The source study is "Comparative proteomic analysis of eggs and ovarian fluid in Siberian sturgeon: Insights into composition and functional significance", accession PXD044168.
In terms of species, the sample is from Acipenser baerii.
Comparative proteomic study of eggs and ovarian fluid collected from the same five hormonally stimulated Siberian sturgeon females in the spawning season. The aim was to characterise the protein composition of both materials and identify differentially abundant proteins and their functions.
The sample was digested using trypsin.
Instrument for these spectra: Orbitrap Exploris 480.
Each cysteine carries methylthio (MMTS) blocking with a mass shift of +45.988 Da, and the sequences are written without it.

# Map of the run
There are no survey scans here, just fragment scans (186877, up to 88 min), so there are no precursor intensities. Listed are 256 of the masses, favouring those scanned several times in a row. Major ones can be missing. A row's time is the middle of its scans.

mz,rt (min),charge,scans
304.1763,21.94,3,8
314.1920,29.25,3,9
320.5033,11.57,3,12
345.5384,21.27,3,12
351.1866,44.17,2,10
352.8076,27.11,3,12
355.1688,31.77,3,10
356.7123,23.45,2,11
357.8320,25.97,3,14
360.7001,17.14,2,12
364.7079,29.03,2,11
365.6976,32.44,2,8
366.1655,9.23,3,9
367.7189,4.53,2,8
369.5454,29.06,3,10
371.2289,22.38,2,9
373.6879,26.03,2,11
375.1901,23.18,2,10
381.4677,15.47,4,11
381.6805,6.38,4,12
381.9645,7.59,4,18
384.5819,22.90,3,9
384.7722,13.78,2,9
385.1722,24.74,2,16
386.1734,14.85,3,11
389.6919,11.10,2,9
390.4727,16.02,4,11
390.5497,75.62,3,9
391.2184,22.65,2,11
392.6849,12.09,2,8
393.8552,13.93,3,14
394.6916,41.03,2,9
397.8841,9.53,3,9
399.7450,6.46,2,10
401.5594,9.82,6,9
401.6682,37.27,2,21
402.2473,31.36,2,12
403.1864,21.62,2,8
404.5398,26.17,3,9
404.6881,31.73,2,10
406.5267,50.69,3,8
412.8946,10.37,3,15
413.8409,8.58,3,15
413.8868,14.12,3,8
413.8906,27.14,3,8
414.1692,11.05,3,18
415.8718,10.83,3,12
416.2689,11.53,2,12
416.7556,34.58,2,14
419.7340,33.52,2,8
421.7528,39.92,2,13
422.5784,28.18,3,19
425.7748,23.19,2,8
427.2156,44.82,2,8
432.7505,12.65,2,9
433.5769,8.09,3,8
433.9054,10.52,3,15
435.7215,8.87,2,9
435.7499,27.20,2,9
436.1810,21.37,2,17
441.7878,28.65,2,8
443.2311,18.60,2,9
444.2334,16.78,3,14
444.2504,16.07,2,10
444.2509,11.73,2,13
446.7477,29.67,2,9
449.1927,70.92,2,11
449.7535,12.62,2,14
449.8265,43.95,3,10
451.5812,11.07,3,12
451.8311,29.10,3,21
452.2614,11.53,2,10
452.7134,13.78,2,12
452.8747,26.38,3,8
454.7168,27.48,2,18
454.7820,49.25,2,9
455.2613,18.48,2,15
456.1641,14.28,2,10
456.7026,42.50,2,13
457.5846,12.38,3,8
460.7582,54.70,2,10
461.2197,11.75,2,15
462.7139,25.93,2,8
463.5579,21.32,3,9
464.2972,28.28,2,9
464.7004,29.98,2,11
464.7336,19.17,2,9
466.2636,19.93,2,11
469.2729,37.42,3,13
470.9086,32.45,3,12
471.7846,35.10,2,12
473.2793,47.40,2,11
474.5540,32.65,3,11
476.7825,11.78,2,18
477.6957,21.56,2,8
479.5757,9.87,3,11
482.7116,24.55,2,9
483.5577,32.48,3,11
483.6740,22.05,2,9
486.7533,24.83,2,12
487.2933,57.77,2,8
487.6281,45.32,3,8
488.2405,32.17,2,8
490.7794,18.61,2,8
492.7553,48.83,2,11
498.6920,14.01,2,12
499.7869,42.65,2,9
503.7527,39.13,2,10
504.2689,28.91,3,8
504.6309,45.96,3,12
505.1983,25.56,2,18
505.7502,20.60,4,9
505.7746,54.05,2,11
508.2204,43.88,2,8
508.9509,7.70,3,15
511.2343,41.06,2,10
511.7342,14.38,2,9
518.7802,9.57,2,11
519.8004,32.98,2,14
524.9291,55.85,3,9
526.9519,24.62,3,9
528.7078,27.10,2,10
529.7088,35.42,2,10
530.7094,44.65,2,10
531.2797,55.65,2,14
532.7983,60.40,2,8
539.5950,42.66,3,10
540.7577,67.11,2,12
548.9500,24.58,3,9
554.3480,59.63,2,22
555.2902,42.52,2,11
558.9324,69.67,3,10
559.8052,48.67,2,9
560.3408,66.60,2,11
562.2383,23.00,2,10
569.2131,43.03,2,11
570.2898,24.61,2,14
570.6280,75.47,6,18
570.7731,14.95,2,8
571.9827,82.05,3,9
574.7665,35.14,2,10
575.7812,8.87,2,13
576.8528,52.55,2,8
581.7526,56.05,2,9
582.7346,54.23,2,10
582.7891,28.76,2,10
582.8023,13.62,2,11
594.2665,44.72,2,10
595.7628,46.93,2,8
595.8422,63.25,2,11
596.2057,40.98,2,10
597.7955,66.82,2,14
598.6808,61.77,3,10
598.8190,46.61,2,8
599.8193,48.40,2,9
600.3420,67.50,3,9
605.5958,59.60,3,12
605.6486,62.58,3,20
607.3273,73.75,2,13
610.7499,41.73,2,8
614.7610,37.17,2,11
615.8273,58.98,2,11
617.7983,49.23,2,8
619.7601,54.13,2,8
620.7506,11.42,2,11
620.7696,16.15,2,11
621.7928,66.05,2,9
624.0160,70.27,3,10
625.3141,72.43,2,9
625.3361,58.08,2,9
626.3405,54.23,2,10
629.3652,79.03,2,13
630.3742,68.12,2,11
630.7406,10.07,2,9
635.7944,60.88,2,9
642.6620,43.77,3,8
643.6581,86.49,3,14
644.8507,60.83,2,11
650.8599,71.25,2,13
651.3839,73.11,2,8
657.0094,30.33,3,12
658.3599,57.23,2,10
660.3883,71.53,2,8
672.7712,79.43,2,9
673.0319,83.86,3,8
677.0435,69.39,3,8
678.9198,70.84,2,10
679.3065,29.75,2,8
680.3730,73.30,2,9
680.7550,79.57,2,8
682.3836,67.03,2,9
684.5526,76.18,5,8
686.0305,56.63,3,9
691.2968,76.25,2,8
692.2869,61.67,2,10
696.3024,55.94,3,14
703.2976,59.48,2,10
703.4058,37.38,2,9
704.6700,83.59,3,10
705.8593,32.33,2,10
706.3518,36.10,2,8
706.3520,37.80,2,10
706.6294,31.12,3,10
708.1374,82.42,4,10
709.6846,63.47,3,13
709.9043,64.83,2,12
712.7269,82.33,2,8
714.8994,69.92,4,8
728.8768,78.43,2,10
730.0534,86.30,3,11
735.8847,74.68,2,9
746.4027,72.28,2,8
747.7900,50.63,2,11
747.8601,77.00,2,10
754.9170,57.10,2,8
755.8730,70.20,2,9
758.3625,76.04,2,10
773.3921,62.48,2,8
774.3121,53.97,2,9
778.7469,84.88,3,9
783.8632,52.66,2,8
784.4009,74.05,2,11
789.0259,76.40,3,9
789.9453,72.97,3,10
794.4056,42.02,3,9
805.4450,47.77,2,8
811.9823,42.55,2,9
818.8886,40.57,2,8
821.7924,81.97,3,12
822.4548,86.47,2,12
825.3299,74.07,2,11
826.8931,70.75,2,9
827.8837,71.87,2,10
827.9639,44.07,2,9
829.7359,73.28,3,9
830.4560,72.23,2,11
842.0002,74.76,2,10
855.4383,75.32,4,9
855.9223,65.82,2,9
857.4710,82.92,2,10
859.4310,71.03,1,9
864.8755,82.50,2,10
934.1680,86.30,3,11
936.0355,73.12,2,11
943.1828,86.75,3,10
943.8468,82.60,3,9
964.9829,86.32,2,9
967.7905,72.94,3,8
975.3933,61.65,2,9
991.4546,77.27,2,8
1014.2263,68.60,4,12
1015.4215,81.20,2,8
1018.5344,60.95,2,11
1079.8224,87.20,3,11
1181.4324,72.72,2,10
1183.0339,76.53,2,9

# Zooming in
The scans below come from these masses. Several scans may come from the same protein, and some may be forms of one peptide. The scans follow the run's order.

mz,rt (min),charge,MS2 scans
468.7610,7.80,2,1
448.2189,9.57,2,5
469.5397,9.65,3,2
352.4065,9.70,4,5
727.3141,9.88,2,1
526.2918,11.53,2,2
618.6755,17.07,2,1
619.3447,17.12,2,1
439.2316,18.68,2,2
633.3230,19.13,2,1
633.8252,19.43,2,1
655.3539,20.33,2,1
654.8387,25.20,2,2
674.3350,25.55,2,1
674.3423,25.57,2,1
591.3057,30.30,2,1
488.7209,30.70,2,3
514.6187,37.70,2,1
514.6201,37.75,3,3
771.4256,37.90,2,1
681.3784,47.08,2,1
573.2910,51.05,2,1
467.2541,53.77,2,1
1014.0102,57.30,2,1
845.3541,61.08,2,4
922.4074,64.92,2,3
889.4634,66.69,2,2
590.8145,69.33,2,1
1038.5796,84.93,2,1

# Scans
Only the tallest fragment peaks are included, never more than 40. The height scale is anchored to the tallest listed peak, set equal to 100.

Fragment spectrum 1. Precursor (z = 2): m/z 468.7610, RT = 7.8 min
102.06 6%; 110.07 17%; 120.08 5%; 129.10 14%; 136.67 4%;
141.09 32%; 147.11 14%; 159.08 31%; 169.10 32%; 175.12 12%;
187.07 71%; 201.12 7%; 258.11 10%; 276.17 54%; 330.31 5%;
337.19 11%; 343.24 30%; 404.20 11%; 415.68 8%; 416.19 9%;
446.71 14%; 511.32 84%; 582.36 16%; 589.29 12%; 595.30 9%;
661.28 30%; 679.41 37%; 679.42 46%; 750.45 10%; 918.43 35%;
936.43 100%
Shortlist:
* GEAPAPAPVK 0.99
From: Protein LIAT1 (EOD39_2049, A0A444U4Q7, Acipenser ruthenus)
Fragment annotation:
ion	m/z
imm(E)	102.06
y1-H2O	129.10
y1	147.11
b2	187.07
b3	258.11
int(APAP)	337.19
y3	343.24
y5	511.32
y6	582.36
y7	679.41
y8	750.45

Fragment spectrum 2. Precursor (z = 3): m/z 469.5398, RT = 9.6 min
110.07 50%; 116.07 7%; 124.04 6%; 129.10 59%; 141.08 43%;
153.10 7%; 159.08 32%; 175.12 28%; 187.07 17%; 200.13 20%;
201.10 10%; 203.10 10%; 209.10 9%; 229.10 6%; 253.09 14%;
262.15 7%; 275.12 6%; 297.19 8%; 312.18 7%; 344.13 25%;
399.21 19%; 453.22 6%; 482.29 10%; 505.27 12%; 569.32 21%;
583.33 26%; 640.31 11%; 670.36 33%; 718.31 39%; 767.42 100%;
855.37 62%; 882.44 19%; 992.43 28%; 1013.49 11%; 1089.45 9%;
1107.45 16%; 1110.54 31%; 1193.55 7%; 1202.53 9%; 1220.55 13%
Shortlist:
* GEIDHHCSGLHR 0.99
From: Golgi apparatus protein 1 (EOD39_3817, A0A444UL94, Acipenser ruthenus)
Fragment annotation:
ion	m/z
imm(H)	110.07
a2	159.08
y1	175.12
b2	187.07
int(DH)	253.09
int(HH)	275.12
y2	312.18
y4	482.29
y5	569.32
y6	718.31
y7	855.37
y8	992.43
y9-H2O	1089.45
y9	1107.45
y10-H2O	1202.53
y10	1220.55

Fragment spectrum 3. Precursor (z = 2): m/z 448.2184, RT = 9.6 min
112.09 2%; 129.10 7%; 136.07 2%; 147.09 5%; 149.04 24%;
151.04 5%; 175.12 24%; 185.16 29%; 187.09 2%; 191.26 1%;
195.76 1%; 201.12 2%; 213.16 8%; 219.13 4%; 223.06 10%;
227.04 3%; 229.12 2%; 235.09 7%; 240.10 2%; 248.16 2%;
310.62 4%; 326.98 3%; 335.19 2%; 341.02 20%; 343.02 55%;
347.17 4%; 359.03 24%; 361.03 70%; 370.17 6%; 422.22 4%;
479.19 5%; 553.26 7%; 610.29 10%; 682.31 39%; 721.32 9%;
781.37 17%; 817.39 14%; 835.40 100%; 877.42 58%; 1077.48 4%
Shortlist: unknown
Part of the spectrum fits: IVEMSTSK, charge 2, m/z 447.73; its peaks: b2 213.16, y3 335.19, y4 422.22, y5 553.26, y6 682.31, y7 781.37

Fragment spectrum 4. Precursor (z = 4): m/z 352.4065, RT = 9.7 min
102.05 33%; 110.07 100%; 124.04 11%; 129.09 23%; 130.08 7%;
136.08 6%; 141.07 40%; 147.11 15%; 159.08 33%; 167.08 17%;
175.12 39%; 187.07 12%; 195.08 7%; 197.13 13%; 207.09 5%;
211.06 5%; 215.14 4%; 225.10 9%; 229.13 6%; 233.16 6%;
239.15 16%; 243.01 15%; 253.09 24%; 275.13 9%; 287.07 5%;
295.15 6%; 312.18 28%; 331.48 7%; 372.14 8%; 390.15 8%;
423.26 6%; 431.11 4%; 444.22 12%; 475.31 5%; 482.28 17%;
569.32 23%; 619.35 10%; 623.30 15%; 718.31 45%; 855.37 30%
The same neutral mass as scan 2, at another charge and at about the same time. The peaks in common include scan 2's b2, y1, y2, y4, y5, y6 and y7.
Shortlist:
* GEIDHHCSGLHR 0.99
From: Golgi apparatus protein 1 (EOD39_3817, A0A444UL94, Acipenser ruthenus)
Fragment annotation:
ion	m/z
imm(E)	102.05
imm(H)	110.07
a2	159.08
y1	175.12
b2	187.07
int(DH-CO)	225.10
int(DH)	253.09
int(HH)	275.13
y2-NH3	295.15
y2	312.18
y8+++	331.48
int(DHH)	390.15
int(HCSG)	431.11
y4	482.28
y5	569.32
y6	718.31
y7	855.37

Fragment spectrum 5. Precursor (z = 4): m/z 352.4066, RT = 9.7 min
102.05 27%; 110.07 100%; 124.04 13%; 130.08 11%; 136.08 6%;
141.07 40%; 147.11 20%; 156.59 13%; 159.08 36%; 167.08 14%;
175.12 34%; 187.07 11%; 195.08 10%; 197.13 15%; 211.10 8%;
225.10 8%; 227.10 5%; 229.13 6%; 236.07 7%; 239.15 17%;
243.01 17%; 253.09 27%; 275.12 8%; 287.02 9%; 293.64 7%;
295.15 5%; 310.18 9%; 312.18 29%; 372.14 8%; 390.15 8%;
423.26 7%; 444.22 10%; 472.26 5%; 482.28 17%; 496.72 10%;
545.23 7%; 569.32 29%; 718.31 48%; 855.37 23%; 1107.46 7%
Same neutral mass as scan 2, in a different charge state and at about the same time. Shared peaks include that scan's b2, y1, y2, y4, y5, y6, y7 and y9.
Shortlist:
* GEIDHHCSGLHR 0.99
From: Golgi apparatus protein 1 (EOD39_3817, A0A444UL94, Acipenser ruthenus)
Fragment annotation:
ion	m/z
imm(E)	102.05
imm(H)	110.07
y2++	156.59
a2	159.08
y1	175.12
b2	187.07
int(DH-CO)	225.10
int(DH)	253.09
int(HH)	275.12
y2-NH3	295.15
y2	312.18
int(DHH)	390.15
y4	482.28
y8++	496.72
y9-H2O++	545.23
y5	569.32
y6	718.31
y7	855.37
y9	1107.46

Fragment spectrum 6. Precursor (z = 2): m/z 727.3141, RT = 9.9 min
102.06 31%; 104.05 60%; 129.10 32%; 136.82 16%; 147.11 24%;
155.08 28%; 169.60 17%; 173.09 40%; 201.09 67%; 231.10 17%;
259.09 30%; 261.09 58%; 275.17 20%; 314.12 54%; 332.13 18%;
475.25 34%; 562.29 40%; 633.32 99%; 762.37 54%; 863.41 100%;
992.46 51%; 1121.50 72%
Shortlist:
* EAMEETEASAEQK as its M+1 isotope 0.99
From: MICOS complex subunit MIC60 (IMMT, A0AAD8LUR2, Acipenser oxyrinchus)
Fragment annotation:
ion	m/z
a1	102.06
imm(M)	104.05
y1-H2O	129.10
y1	147.11
a2	173.09
b2	201.09
int(EE)	259.09
int(ME)	261.09
y2	275.17
b3-H2O	314.12
b3	332.13
y4	475.25
y5	562.29
y6	633.32
y7	762.37
y8	863.41
y9	992.46
y10	1121.50

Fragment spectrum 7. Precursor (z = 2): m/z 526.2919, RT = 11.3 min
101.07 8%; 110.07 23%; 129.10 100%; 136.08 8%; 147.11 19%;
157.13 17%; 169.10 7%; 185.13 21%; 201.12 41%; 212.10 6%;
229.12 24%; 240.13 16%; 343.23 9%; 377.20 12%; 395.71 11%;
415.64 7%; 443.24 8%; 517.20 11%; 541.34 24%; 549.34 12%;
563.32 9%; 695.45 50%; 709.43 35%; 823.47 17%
Shortlist:
* VENPAPTPVK 0.90
From: Protein LIAT1 (EOD39_2049, A0A444U4Q7, Acipenser ruthenus)
Fragment annotation:
ion	m/z
y1-H2O	129.10
y1	147.11
a2	201.12
b2	229.12
y3	343.23
y5	541.34
int(PAPTPV)	563.32
y7	709.43
y8	823.47

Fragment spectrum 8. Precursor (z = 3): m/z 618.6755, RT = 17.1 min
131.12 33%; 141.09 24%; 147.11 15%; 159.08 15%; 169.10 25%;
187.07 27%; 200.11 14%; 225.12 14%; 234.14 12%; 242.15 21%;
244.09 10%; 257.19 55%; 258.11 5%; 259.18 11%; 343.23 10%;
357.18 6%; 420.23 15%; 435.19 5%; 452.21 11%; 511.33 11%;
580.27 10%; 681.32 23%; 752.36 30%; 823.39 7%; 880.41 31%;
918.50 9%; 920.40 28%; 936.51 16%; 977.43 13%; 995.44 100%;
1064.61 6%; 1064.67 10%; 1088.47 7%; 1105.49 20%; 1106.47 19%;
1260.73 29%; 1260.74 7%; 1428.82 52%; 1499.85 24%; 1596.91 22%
Relative to scan 1, the neutral mass is about 917.50 Da heavier. The peaks in common include scan 1's b2, b3, y1, y3 and y5. Shifted by that mass: that scan's y6 to 1499.85 (y16 here), y7 to 1596.91 (y17 here).
Shortlist:
* GEAPAPAPVKGEAPAPAPVK 0.99
From: Protein LIAT1 (EOD39_2049, A0A444U4Q7, Acipenser ruthenus)
Fragment annotation:
ion	m/z
y1	147.11
b2	187.07
b3	258.11
y3	343.23
y5	511.33
b10	918.50
y10	936.51
y11	1064.61
y13	1260.73
y15	1428.82
y16	1499.85
y17	1596.91

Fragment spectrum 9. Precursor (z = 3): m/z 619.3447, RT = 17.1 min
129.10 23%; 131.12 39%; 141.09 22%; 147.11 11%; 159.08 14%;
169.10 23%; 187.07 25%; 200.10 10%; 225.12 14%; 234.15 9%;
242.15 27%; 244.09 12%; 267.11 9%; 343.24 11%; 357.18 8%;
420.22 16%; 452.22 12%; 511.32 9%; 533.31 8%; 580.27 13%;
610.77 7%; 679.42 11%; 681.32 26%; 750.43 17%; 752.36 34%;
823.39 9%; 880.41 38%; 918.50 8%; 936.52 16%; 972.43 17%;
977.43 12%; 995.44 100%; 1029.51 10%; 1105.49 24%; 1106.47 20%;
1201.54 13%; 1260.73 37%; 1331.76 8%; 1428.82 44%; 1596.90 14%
Shortlist:
* GEAPAPAPVKGEAPAPAPVK as its M+2 isotope 0.99
From: Protein LIAT1 (EOD39_2049, A0A444U4Q7, Acipenser ruthenus)
Fragment annotation:
ion	m/z
y1	147.11
a2	159.08
b2	187.07
y3	343.24
y5	511.32
y7	679.42
y16++	750.43
b10	918.50
y10	936.52
y13	1260.73
y14	1331.76
y15	1428.82
y17	1596.90

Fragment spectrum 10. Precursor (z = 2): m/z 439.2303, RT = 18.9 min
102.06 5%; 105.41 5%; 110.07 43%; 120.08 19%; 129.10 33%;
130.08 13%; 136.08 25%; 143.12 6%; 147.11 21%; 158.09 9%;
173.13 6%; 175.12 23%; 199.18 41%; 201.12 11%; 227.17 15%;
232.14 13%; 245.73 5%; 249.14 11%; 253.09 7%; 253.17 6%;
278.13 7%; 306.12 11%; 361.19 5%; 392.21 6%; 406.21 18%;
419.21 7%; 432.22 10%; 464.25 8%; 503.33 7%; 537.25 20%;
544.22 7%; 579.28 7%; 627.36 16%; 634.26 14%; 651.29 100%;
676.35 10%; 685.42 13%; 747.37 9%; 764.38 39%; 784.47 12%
Shortlist:
* ILNMSSGR 0.95
From: 3-hydroxyisobutyrate dehydrogenase (EOD39_7711, A0A444U677, Acipenser ruthenus)
Fragment annotation:
ion	m/z
y1-NH3	158.09
y1	175.12
a2	199.18
b2	227.17
y2	232.14
y4	406.21
y5	537.25
y6-NH3	634.26
y6	651.29
y7	764.38

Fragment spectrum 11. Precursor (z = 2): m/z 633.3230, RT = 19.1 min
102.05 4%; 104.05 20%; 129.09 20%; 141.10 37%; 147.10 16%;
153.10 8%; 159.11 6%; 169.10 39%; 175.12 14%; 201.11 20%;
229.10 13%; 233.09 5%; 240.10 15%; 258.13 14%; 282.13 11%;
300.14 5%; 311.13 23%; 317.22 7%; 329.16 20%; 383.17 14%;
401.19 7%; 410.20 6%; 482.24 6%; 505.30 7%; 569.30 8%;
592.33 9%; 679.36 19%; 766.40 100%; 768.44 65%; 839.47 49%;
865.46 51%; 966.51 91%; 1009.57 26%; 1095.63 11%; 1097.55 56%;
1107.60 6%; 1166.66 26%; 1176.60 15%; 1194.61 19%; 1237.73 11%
Shortlist:
* APMTVSSSSTGIK 0.99
From: Lysosome-associated membrane glycoprotein 1 (EOD39_3662, A0A662Z145, Acipenser ruthenus)
Fragment annotation:
ion	m/z
imm(M)	104.05
a2	141.10
b2	169.10
int(PM-CO)	201.11
int(PM)	229.10
int(MT)	233.09
b3-H2O	282.13
b3	300.14
y3	317.22
b4-H2O	383.17
b4	401.19
b5-H2O	482.24
y5	505.30
y6	592.33
y7	679.36
y8	766.40
y9	865.46
y10	966.51
y11	1097.55
y12-H2O	1176.60
y12	1194.61

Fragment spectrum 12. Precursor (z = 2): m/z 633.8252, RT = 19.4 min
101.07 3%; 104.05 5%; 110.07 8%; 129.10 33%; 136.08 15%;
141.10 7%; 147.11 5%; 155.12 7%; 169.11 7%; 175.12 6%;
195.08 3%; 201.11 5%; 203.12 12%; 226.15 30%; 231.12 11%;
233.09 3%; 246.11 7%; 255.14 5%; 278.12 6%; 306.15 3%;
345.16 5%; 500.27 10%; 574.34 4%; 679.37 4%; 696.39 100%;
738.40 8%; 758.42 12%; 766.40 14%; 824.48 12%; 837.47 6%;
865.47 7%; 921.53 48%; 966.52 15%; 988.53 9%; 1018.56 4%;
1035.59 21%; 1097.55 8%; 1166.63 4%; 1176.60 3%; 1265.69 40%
Shortlist:
* APMTVSSSSTGIK as its M+1 isotope 0.90
From: Lysosome-associated membrane glycoprotein 1 (EOD39_3662, A0A662Z145, Acipenser ruthenus)
Fragment annotation:
ion	m/z
imm(M)	104.05
y1-H2O	129.10
y1	147.11
y7	679.37
y8	766.40
y9	865.47
y10	966.52
y11	1097.55
y12-H2O	1176.60

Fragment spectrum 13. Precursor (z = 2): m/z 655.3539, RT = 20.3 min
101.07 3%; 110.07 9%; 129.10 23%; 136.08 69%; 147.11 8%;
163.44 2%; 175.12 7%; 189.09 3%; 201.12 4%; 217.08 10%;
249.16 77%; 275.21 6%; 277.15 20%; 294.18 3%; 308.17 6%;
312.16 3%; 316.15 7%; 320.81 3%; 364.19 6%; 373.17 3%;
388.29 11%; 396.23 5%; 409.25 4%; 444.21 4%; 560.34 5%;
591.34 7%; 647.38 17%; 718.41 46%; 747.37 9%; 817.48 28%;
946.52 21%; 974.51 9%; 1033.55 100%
Shortlist:
* YLSEVASGDLKK 0.99
From: 14-3-3 protein beta/alpha-1 (EOD39_21332, A0A444USZ8, Acipenser ruthenus)
Fragment annotation:
ion	m/z
y1-H2O	129.10
imm(Y)	136.08
int(SE-CO)	189.09
int(SE)	217.08
a2	249.16
y2	275.21
b2	277.15
int(SEV)	316.15
b3	364.19
int(SGDL)	373.17
y3	388.29
y8++	409.25
y5	560.34
y6	647.38
y7	718.41
y8	817.48
y9	946.52
y10	1033.55

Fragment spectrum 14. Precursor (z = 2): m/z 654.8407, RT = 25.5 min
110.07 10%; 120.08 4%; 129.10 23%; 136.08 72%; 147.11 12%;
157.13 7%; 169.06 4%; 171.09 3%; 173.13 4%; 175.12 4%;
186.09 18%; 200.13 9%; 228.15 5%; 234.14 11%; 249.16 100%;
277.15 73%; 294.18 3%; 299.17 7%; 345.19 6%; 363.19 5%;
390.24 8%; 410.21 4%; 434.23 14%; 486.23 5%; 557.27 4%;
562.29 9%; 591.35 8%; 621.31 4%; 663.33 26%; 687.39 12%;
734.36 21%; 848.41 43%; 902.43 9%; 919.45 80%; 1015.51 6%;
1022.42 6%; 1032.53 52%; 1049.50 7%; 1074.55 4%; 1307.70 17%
Shortlist:
* YLIANATQAESK 0.99
From: 14-3-3 protein beta/alpha-1 (EOD39_21332, A0A444USZ8, Acipenser ruthenus)
Fragment annotation:
ion	m/z
y1-H2O	129.10
imm(Y)	136.08
y1	147.11
y2	234.14
a2	249.16
b2	277.15
int(IAN)	299.17
y3	363.19
b3	390.24
y4	434.23
y5	562.29
y6	663.33
y7	734.36
y8	848.41
y9-NH3	902.43
y9	919.45
y10-NH3	1015.51
y10	1032.53

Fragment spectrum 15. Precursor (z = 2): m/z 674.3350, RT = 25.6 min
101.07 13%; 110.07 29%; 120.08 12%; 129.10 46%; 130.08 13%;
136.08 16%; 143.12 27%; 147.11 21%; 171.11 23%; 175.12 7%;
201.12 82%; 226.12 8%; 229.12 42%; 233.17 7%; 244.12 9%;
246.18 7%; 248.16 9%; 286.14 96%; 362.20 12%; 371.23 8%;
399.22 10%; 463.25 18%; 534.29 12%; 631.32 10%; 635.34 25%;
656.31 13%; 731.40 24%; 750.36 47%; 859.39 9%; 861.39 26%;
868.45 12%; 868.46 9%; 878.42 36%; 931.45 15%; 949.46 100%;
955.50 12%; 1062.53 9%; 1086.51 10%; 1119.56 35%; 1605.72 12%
Shortlist:
* DLGLAQDTATNTK 0.90
From: 3-hydroxyisobutyrate dehydrogenase (EOD39_7711, A0A444U677, Acipenser ruthenus)
Fragment annotation:
ion	m/z
imm(Q)	101.07
y1-H2O	129.10
y1-NH3	130.08
int(LG-CO)	143.12
y1	147.11
int(LG)	171.11
a2	201.12
b2	229.12
y2	248.16
b3	286.14
y3	362.20
a4	371.23
b4	399.22
y4	463.25
y5	534.29
y6	635.34
y7	750.36
y8-NH3	861.39
y8	878.42
y9-H2O	931.45
y9	949.46
y10	1062.53
y11	1119.56

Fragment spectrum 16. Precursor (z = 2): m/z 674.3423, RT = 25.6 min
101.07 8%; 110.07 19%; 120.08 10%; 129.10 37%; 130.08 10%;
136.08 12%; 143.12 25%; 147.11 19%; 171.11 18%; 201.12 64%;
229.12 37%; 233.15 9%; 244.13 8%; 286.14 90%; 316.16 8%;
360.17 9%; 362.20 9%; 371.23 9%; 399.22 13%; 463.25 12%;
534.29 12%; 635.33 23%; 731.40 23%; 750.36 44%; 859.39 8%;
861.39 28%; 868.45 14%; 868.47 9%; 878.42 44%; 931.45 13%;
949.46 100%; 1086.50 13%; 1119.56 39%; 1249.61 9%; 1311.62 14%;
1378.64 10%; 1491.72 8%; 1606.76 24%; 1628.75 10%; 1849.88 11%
Same precursor as scan 15 and at about the same time. The peaks in common include that scan's y3, y4, y5, y6, y7, y8, y9 and y11.
Shortlist:
* DLGLAQDTATNTK 0.99
From: 3-hydroxyisobutyrate dehydrogenase (EOD39_7711, A0A444U677, Acipenser ruthenus)
Fragment annotation:
ion	m/z
imm(Q)	101.07
y1-H2O	129.10
int(LG-CO)	143.12
y1	147.11
int(LG)	171.11
a2	201.12
b2	229.12
b3	286.14
y3	362.20
a4	371.23
b4	399.22
y4	463.25
y5	534.29
y6	635.33
y7	750.36
y8-NH3	861.39
y8	878.42
y9-H2O	931.45
y9	949.46
y11	1119.56

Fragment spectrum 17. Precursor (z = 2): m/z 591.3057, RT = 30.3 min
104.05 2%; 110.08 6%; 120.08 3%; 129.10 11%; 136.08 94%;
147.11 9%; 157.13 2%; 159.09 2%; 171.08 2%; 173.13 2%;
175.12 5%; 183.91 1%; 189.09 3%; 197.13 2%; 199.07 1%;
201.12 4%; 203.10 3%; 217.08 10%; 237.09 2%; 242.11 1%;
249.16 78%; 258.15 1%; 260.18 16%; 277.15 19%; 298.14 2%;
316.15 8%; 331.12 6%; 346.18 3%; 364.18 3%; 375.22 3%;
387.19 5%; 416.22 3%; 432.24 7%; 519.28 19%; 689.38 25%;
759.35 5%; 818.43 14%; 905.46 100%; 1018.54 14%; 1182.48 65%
Relative to scan 13, the neutral mass is about 128.10 Da lighter. Shared peaks include that scan's b2 and b3. Moved by the same mass: that scan's y2 to 147.11 (y1 here), y5 to 432.24 (y4 here), y6 to 519.28 (y5 here), y8 to 689.38 (y7 here), y9 to 818.43 (y8 here).
Shortlist:
* YLSEVASGDLK 0.99
From: 14-3-3 protein beta/alpha-1 (EOD39_21332, A0A444USZ8, Acipenser ruthenus)
Fragment annotation:
ion	m/z
y1-H2O	129.10
imm(Y)	136.08
y1	147.11
int(LS-CO)	173.13
int(SE-CO)	189.09
int(SE-H2O)	199.07
int(LS)	201.12
int(SE)	217.08
a2	249.16
int(VAS)	258.15
b2	277.15
int(SEV-H2O)	298.14
int(SEV)	316.15
int(ASGD)	331.12
b3-H2O	346.18
b3	364.18
y3	375.22
int(SEVA)	387.19
y4	432.24
y5	519.28
y7	689.38
y8	818.43
y9	905.46
y10	1018.54

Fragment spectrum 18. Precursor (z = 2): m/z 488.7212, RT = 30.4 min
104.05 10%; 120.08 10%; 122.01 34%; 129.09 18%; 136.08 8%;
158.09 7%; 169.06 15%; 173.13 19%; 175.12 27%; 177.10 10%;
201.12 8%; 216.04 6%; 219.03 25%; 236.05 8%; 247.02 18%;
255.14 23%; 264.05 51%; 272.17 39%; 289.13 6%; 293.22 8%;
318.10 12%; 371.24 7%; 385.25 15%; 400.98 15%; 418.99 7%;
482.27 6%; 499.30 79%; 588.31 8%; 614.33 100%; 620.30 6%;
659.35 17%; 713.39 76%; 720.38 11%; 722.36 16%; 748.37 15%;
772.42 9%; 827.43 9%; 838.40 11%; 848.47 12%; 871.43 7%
Shortlist:
* CNVDNLPR 0.99
From: Golgi apparatus protein 1 (EOD39_3817, A0A444UL94, Acipenser ruthenus)
Fragment annotation:
ion	m/z
a1	122.01
y1-NH3	158.09
y1	175.12
a2	236.05
b2-NH3	247.02
y2-NH3	255.14
b2	264.05
y2	272.17
y3	385.25
y4-NH3	482.27
y4	499.30
y5	614.33
y6	713.39
y7	827.43

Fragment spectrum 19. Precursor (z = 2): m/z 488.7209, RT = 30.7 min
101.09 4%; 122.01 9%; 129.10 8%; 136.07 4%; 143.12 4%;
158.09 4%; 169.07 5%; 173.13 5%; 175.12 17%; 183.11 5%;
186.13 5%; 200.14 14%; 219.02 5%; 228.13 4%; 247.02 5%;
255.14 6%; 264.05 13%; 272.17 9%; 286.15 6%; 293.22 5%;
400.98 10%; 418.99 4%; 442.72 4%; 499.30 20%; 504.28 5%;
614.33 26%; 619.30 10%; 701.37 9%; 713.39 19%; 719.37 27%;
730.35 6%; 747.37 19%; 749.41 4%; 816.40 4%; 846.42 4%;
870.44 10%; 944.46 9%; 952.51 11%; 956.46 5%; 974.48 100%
Same precursor as scan 18 and at about the same time. Shared peaks include that scan's b2, y1, y2, y4, y5 and y6.
Shortlist:
* CNVDNLPR 0.99
From: Golgi apparatus protein 1 (EOD39_3817, A0A444UL94, Acipenser ruthenus)
Fragment annotation:
ion	m/z
a1	122.01
y1-NH3	158.09
y1	175.12
b2-NH3	247.02
y2-NH3	255.14
b2	264.05
y2	272.17
y4	499.30
y5	614.33
y6	713.39

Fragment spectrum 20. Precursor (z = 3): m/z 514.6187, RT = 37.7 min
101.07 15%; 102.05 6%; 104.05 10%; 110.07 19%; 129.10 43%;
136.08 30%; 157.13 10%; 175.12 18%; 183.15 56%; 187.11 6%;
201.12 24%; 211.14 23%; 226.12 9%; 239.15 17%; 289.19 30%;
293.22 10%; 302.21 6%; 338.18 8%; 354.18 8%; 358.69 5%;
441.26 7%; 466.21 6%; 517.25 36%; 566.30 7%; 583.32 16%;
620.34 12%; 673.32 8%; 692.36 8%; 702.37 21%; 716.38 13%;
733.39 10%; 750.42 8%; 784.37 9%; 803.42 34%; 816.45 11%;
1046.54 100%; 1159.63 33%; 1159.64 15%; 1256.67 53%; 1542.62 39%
Shortlist:
* TAIPLGSVSHQIYR 0.99
From: 3-hydroxyisobutyrate dehydrogenase (EOD39_7711, A0A444U677, Acipenser ruthenus)
Fragment annotation:
ion	m/z
imm(Q)	101.07
imm(H)	110.07
imm(Y)	136.08
y1	175.12
y2	338.18
y5++	358.69
y5	716.38
y6	803.42
y9	1046.54
y10	1159.63
y11	1256.67

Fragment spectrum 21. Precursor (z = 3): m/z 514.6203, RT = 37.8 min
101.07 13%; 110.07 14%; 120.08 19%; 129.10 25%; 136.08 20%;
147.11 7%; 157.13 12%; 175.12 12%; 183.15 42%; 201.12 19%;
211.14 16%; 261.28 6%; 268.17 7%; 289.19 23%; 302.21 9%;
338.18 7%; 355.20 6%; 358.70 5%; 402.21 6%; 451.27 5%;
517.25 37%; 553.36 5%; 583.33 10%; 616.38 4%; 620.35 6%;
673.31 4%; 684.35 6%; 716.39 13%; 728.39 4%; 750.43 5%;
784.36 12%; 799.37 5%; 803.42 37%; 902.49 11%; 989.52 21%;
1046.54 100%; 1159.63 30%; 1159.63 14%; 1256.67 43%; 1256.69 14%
The same precursor as scan 20 and at about the same time. The peaks in common include scan 20's y1, y2, y5, y5++, y6, y9, y10 and y11.
Shortlist:
* TAIPLGSVSHQIYR 0.99
From: 3-hydroxyisobutyrate dehydrogenase (EOD39_7711, A0A444U677, Acipenser ruthenus)
Fragment annotation:
ion	m/z
imm(Q)	101.07
imm(H)	110.07
imm(Y)	136.08
y1	175.12
int(IP-CO)	183.15
int(IP)	211.14
b3-H2O	268.17
y2	338.18
int(PLGS)	355.20
y5++	358.70
y6++	402.21
y3	451.27
y5	716.39
y6	803.42
y7	902.49
y8	989.52
y9	1046.54
y10	1159.63
y11	1256.67

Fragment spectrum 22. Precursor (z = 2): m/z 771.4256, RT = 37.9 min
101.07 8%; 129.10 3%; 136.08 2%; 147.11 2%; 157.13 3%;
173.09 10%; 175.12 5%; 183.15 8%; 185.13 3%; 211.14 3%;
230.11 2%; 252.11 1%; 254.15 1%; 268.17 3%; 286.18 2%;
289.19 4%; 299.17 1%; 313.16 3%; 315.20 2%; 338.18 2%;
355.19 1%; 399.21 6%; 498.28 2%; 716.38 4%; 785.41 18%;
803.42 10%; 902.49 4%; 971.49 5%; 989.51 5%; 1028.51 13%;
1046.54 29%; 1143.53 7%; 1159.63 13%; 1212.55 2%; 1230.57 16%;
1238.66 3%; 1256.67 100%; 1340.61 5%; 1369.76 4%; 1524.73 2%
Same neutral mass as scan 20, at another charge and at about the same time. The peaks in common include that scan's y1, y2, y5, y6, y9, y10 and y11.
Shortlist:
* TAIPLGSVSHQIYR 0.99
From: 3-hydroxyisobutyrate dehydrogenase (EOD39_7711, A0A444U677, Acipenser ruthenus)
Fragment annotation:
ion	m/z
imm(Q)	101.07
imm(Y)	136.08
int(AI-CO)	157.13
b2	173.09
y1	175.12
int(IP-CO)	183.15
int(AI)	185.13
int(IP)	211.14
b3-H2O	268.17
b3	286.18
y2	338.18
y5	716.38
y6-H2O	785.41
y6	803.42
y7	902.49
y8	989.51
y9	1046.54
y10	1159.63
y11-H2O	1238.66
y11	1256.67
y12	1369.76

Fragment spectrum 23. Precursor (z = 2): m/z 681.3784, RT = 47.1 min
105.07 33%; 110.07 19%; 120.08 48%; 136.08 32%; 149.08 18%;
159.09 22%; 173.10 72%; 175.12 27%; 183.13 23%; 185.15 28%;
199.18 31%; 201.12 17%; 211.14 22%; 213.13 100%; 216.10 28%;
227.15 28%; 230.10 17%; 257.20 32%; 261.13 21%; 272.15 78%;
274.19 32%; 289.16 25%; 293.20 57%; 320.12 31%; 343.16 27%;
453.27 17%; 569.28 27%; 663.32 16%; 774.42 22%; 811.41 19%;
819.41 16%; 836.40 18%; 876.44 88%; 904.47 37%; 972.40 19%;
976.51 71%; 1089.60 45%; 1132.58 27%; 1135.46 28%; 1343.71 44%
Shortlist:
* TAVIVGTITDDVR as its M+2 isotope 0.40
From: 60S ribosomal protein L18 (EOD39_20348, A0A444UVN8, Acipenser ruthenus), if the peptide is right
Fragment annotation:
ion	m/z
y1	175.12
y2	274.19
y7	819.41
y8	876.44

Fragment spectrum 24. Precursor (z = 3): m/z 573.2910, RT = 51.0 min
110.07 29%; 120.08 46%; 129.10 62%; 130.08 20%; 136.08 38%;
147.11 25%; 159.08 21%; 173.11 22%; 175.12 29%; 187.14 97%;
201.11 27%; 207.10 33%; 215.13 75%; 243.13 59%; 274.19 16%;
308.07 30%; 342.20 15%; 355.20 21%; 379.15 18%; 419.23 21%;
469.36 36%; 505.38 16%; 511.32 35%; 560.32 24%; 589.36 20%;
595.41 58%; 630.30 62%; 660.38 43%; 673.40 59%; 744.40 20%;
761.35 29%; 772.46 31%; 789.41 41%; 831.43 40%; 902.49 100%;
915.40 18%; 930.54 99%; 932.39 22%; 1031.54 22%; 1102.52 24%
Shortlist:
* TPVGFIGLGNMGSHMAK as its M+1 isotope 0.90
From: 3-hydroxyisobutyrate dehydrogenase (EOD39_7711, A0A444U677, Acipenser ruthenus)
Fragment annotation:
ion	m/z
imm(H)	110.07
imm(F)	120.08
y1-H2O	129.10
y1	147.11
b4	355.20
y6	630.30
y7	761.35
y9-NH3	915.40
y9	932.39
y11	1102.52

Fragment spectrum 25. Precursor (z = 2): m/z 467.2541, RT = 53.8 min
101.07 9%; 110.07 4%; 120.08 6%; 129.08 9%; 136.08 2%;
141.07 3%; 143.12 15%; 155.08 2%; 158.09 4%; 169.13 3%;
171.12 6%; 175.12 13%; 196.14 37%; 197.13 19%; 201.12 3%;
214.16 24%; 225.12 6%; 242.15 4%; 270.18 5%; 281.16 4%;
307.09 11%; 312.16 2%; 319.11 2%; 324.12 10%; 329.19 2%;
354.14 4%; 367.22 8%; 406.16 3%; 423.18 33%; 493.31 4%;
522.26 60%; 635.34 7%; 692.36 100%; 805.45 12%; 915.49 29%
Shortlist:
* QLGLVVCR 0.99
From: U6 snRNA-associated Sm-like protein LSm7 (EOD39_19542, A0A444UXT7, Acipenser ruthenus)
Fragment annotation:
ion	m/z
a1	101.07
y1-NH3	158.09
y1	175.12
a2	214.16
b2-NH3	225.12
b2	242.15
int(GLV)	270.18
b3-H2O	281.16
y2-NH3	307.09
y2	324.12
y3-NH3	406.16
y3	423.18
b5-H2O	493.31
y4	522.26
y5	635.34
y6	692.36
y7	805.45

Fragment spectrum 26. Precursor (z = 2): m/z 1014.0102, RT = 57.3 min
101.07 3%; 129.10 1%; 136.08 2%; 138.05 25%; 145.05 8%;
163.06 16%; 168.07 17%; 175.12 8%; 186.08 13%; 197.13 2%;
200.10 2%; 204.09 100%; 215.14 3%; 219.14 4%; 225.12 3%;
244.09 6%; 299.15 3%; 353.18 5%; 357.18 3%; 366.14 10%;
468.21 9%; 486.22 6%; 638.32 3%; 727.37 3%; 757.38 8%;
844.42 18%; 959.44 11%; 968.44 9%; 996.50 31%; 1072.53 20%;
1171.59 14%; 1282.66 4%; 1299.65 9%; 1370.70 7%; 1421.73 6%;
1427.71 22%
Shortlist:
* EIQDLGAQVLDSPAEVADR as its M+1 isotope 0.99
From: 3-hydroxyisobutyrate dehydrogenase (EOD39_7711, A0A444U677, Acipenser ruthenus)
Fragment annotation:
ion	m/z
imm(Q)	101.07
y1	175.12
a2	215.14
b3-H2O	353.18
int(IQD)	357.18
b4-H2O	468.21
b4	486.22
y7	757.38
y8	844.42
y9	959.44
y10	1072.53
y11	1171.59
y12	1299.65
y13	1370.70
y14	1427.71

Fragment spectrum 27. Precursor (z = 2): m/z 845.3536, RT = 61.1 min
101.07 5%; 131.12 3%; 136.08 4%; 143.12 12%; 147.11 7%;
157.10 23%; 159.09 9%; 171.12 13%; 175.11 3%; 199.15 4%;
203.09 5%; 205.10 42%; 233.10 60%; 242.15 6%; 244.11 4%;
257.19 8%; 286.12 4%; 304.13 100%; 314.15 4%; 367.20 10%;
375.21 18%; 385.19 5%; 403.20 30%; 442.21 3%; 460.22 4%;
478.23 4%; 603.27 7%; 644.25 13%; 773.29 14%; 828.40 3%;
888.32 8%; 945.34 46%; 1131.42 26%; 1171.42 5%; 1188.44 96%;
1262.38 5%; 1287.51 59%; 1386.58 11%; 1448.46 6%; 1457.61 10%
Shortlist:
* AMTVVGWGDECQGYK 0.75
Fragment annotation:
ion	m/z
imm(Y)	136.08
y1	147.11
int(VG)	157.10
imm(W)	159.09
b2	203.09
int(MT-CO)	205.10
int(MT)	233.10
b3-H2O	286.12
b3	304.13
y3	367.20
a4	375.21
b4-H2O	385.19
b4	403.20
y4-NH3	478.23
y5	644.25
y6	773.29
y7	888.32
y8	945.34
y9	1131.42
y10-NH3	1171.42
y10	1188.44
y11	1287.51
y12	1386.58

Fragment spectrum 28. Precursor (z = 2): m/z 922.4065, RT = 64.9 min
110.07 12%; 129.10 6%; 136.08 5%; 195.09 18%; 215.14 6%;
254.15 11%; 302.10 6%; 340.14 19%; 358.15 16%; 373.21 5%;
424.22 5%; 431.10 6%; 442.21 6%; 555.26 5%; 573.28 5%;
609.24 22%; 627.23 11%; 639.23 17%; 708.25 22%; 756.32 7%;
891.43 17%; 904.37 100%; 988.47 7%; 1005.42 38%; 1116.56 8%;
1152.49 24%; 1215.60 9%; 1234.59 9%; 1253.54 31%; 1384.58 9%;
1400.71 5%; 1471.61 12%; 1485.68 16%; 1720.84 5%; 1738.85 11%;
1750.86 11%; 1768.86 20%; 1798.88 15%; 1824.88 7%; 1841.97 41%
Shortlist:
* HGYPVFASDIFPESCK as its M+1 isotope 0.70
From: 3-hydroxyisobutyrate dehydrogenase (EOD39_7711, A0A444U677, Acipenser ruthenus), if the peptide is right
Fragment annotation:
ion	m/z
imm(H)	110.07
y1-H2O	129.10
imm(Y)	136.08
b2	195.09
b3-H2O	340.14
b3	358.15
y5	609.24
b11	1234.59
y13	1485.68

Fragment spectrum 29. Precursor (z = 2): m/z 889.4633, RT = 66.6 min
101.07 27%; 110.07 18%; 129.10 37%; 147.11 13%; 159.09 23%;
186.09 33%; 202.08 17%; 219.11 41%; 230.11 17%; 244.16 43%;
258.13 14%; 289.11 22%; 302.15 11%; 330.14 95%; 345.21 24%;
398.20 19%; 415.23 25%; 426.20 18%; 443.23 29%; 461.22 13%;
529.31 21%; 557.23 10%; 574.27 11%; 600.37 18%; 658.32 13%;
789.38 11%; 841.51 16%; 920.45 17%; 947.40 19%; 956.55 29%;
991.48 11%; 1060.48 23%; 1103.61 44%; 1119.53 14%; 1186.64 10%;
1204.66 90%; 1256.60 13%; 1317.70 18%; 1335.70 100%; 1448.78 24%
Shortlist:
* SGGQIMTFDQLALATPK 0.99
From: 60S ribosomal protein L18 (EOD39_20348, A0A444UVN8, Acipenser ruthenus)
Fragment annotation:
ion	m/z
imm(Q)	101.07
y1	147.11
int(GQ)	186.09
b3	202.08
a4	302.15
b4	330.14
y3	345.21
a5	415.23
b5-NH3	426.20
b5	443.23
b6	574.27
y6	600.37
y8	841.51
y9	956.55
y10	1103.61
y11-H2O	1186.64
y11	1204.66
y12-H2O	1317.70
y12	1335.70
y13	1448.78

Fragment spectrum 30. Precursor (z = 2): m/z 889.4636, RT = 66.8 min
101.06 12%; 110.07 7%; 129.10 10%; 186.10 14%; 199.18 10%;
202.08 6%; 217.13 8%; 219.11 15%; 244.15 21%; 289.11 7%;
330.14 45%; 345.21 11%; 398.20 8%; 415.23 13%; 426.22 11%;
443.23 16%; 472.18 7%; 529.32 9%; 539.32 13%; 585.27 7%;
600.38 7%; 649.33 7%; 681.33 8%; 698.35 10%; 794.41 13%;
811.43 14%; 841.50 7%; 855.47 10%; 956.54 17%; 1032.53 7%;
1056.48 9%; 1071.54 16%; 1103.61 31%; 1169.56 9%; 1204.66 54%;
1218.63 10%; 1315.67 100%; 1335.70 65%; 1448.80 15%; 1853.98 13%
The same precursor as scan 29 and at about the same time. Recurring here: scan 29's y3, y6, y8, y9, y10, y11, y12 and y13.
Shortlist:
* SGGQIMTFDQLALATPK 0.99
From: 60S ribosomal protein L18 (EOD39_20348, A0A444UVN8, Acipenser ruthenus)
Fragment annotation:
ion	m/z
y1-H2O	129.10
b3	202.08
b4	330.14
y3	345.21
a5	415.23
b5	443.23
y6	600.38
y8	841.50
y9	956.54
y10	1103.61
y11	1204.66
y12	1335.70
y13	1448.80

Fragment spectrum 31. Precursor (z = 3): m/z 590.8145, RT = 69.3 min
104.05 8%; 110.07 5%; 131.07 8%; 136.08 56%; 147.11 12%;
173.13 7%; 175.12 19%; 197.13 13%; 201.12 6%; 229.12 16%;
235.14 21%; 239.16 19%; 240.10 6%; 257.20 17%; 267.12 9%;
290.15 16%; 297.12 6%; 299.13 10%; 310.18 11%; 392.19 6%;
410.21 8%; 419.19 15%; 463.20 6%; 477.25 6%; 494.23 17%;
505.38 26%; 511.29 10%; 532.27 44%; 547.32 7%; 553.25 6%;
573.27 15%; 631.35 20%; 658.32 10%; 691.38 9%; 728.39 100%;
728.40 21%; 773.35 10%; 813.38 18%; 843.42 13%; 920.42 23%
Shortlist: unidentified

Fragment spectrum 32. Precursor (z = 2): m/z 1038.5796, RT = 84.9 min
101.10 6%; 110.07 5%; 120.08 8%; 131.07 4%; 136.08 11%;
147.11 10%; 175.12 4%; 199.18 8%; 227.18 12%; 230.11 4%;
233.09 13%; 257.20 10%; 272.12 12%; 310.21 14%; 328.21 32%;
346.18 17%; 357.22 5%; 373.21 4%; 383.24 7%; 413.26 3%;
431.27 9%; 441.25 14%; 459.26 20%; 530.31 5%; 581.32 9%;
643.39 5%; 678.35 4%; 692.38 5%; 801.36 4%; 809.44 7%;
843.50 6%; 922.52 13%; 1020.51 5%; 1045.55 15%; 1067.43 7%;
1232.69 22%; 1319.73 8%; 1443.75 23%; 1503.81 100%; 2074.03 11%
Shortlist:
* IITMLPSSPNVIEVYTGLK as its M+1 isotope 0.90
From: 3-hydroxyisobutyrate dehydrogenase (EOD39_7711, A0A444U677, Acipenser ruthenus)
Fragment annotation:
ion	m/z
imm(Y)	136.08
a2	199.18
b2	227.18
int(TM)	233.09
int(PSS)	272.12
b3-H2O	310.21
int(ITM)	346.18
a4	431.27
b4-H2O	441.25
b4	459.26
y5	581.32
y7	809.44
y8	922.52
y11	1232.69
y12	1319.73
y14	1503.81

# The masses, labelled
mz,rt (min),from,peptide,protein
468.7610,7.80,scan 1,GEAPAPAPVK,Protein LIAT1 (A0A444U4Q7)
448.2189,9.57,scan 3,not assigned,-
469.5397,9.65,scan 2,GEIDHHCSGLHR,Golgi apparatus protein 1 (A0A444UL94)
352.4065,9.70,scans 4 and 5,GEIDHHCSGLHR,Golgi apparatus protein 1 (A0A444UL94)
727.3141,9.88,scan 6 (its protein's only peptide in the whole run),EAMEETEASAEQK as its M+1 isotope,IMMT (rests on one peptide)
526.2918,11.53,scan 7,VENPAPTPVK,Protein LIAT1 (A0A444U4Q7)
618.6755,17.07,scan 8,GEAPAPAPVKGEAPAPAPVK,Protein LIAT1 (A0A444U4Q7)
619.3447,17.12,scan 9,GEAPAPAPVKGEAPAPAPVK as its M+2 isotope,Protein LIAT1 (A0A444U4Q7)
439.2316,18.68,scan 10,ILNMSSGR,3-hydroxyisobutyrate dehydrogenase (A0A444U677)
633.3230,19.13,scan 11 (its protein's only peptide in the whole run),APMTVSSSSTGIK,Lysosome-associated membrane glycoprotein 1 (A0A662Z145) (rests on one peptide)
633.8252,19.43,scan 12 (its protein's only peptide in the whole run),APMTVSSSSTGIK as its M+1 isotope,Lysosome-associated membrane glycoprotein 1 (A0A662Z145) (rests on one peptide)
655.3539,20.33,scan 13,YLSEVASGDLKK,14-3-3 protein beta/alpha-1 (A0A444USZ8)
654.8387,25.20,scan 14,YLIANATQAESK,14-3-3 protein beta/alpha-1 (A0A444USZ8)
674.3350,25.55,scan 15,DLGLAQDTATNTK,3-hydroxyisobutyrate dehydrogenase (A0A444U677)
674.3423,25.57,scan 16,DLGLAQDTATNTK,3-hydroxyisobutyrate dehydrogenase (A0A444U677)
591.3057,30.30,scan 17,YLSEVASGDLK,14-3-3 protein beta/alpha-1 (A0A444USZ8)
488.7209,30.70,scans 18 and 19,CNVDNLPR,Golgi apparatus protein 1 (A0A444UL94)
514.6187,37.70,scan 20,TAIPLGSVSHQIYR,3-hydroxyisobutyrate dehydrogenase (A0A444U677)
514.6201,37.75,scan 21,TAIPLGSVSHQIYR,3-hydroxyisobutyrate dehydrogenase (A0A444U677)
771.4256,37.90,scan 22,TAIPLGSVSHQIYR,3-hydroxyisobutyrate dehydrogenase (A0A444U677)
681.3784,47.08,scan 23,TAVIVGTITDDVR as its M+2 isotope (only a guess),"60S ribosomal protein L18 (A0A444UVN8), if the peptide is right"
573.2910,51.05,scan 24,TPVGFIGLGNMGSHMAK as its M+1 isotope,3-hydroxyisobutyrate dehydrogenase (A0A444U677)
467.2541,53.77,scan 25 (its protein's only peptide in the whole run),QLGLVVCR,U6 snRNA-associated Sm-like protein LSm7 (A0A444UXT7) (rests on one peptide)
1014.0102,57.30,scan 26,EIQDLGAQVLDSPAEVADR as its M+1 isotope,3-hydroxyisobutyrate dehydrogenase (A0A444U677)
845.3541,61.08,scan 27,AMTVVGWGDECQGYK (uncertain),-
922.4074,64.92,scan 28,HGYPVFASDIFPESCK as its M+1 isotope (uncertain),"3-hydroxyisobutyrate dehydrogenase (A0A444U677), if the peptide is right"
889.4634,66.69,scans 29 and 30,SGGQIMTFDQLALATPK,60S ribosomal protein L18 (A0A444UVN8)
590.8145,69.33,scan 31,not assigned,-
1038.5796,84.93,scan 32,IITMLPSSPNVIEVYTGLK as its M+1 isotope,3-hydroxyisobutyrate dehydrogenase (A0A444U677)

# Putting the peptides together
- Scans 1, 7, 8 and 9: 3 peptides of Protein LIAT1 (EOD39_2049, A0A444U4Q7, Acipenser ruthenus). These scans cover residues 3-22 and 503-512 of its 866 residues.
- Scans 2, 4, 5, 18 and 19: 2 peptides of Golgi apparatus protein 1 (EOD39_3817, A0A444UL94, Acipenser ruthenus). These scans cover residues 1042-1049 and 1103-1114 of its 1822 residues.
- Scans 10, 15, 16, 20, 21, 22, 24, 26 and 32: 6 peptides of 3-hydroxyisobutyrate dehydrogenase (EOD39_7711, A0A444U677, Acipenser ruthenus). These scans cover residues 5-21, 42-60, 64-82, 208-215 and 250-276 of its 301 residues. Scan 28 may belong here too.
- Scans 13, 14 and 17: 3 peptides of 14-3-3 protein beta/alpha-1 (EOD39_21332, A0A444USZ8, Acipenser ruthenus). These scans cover residues 104-115 and 128-139 of its 244 residues.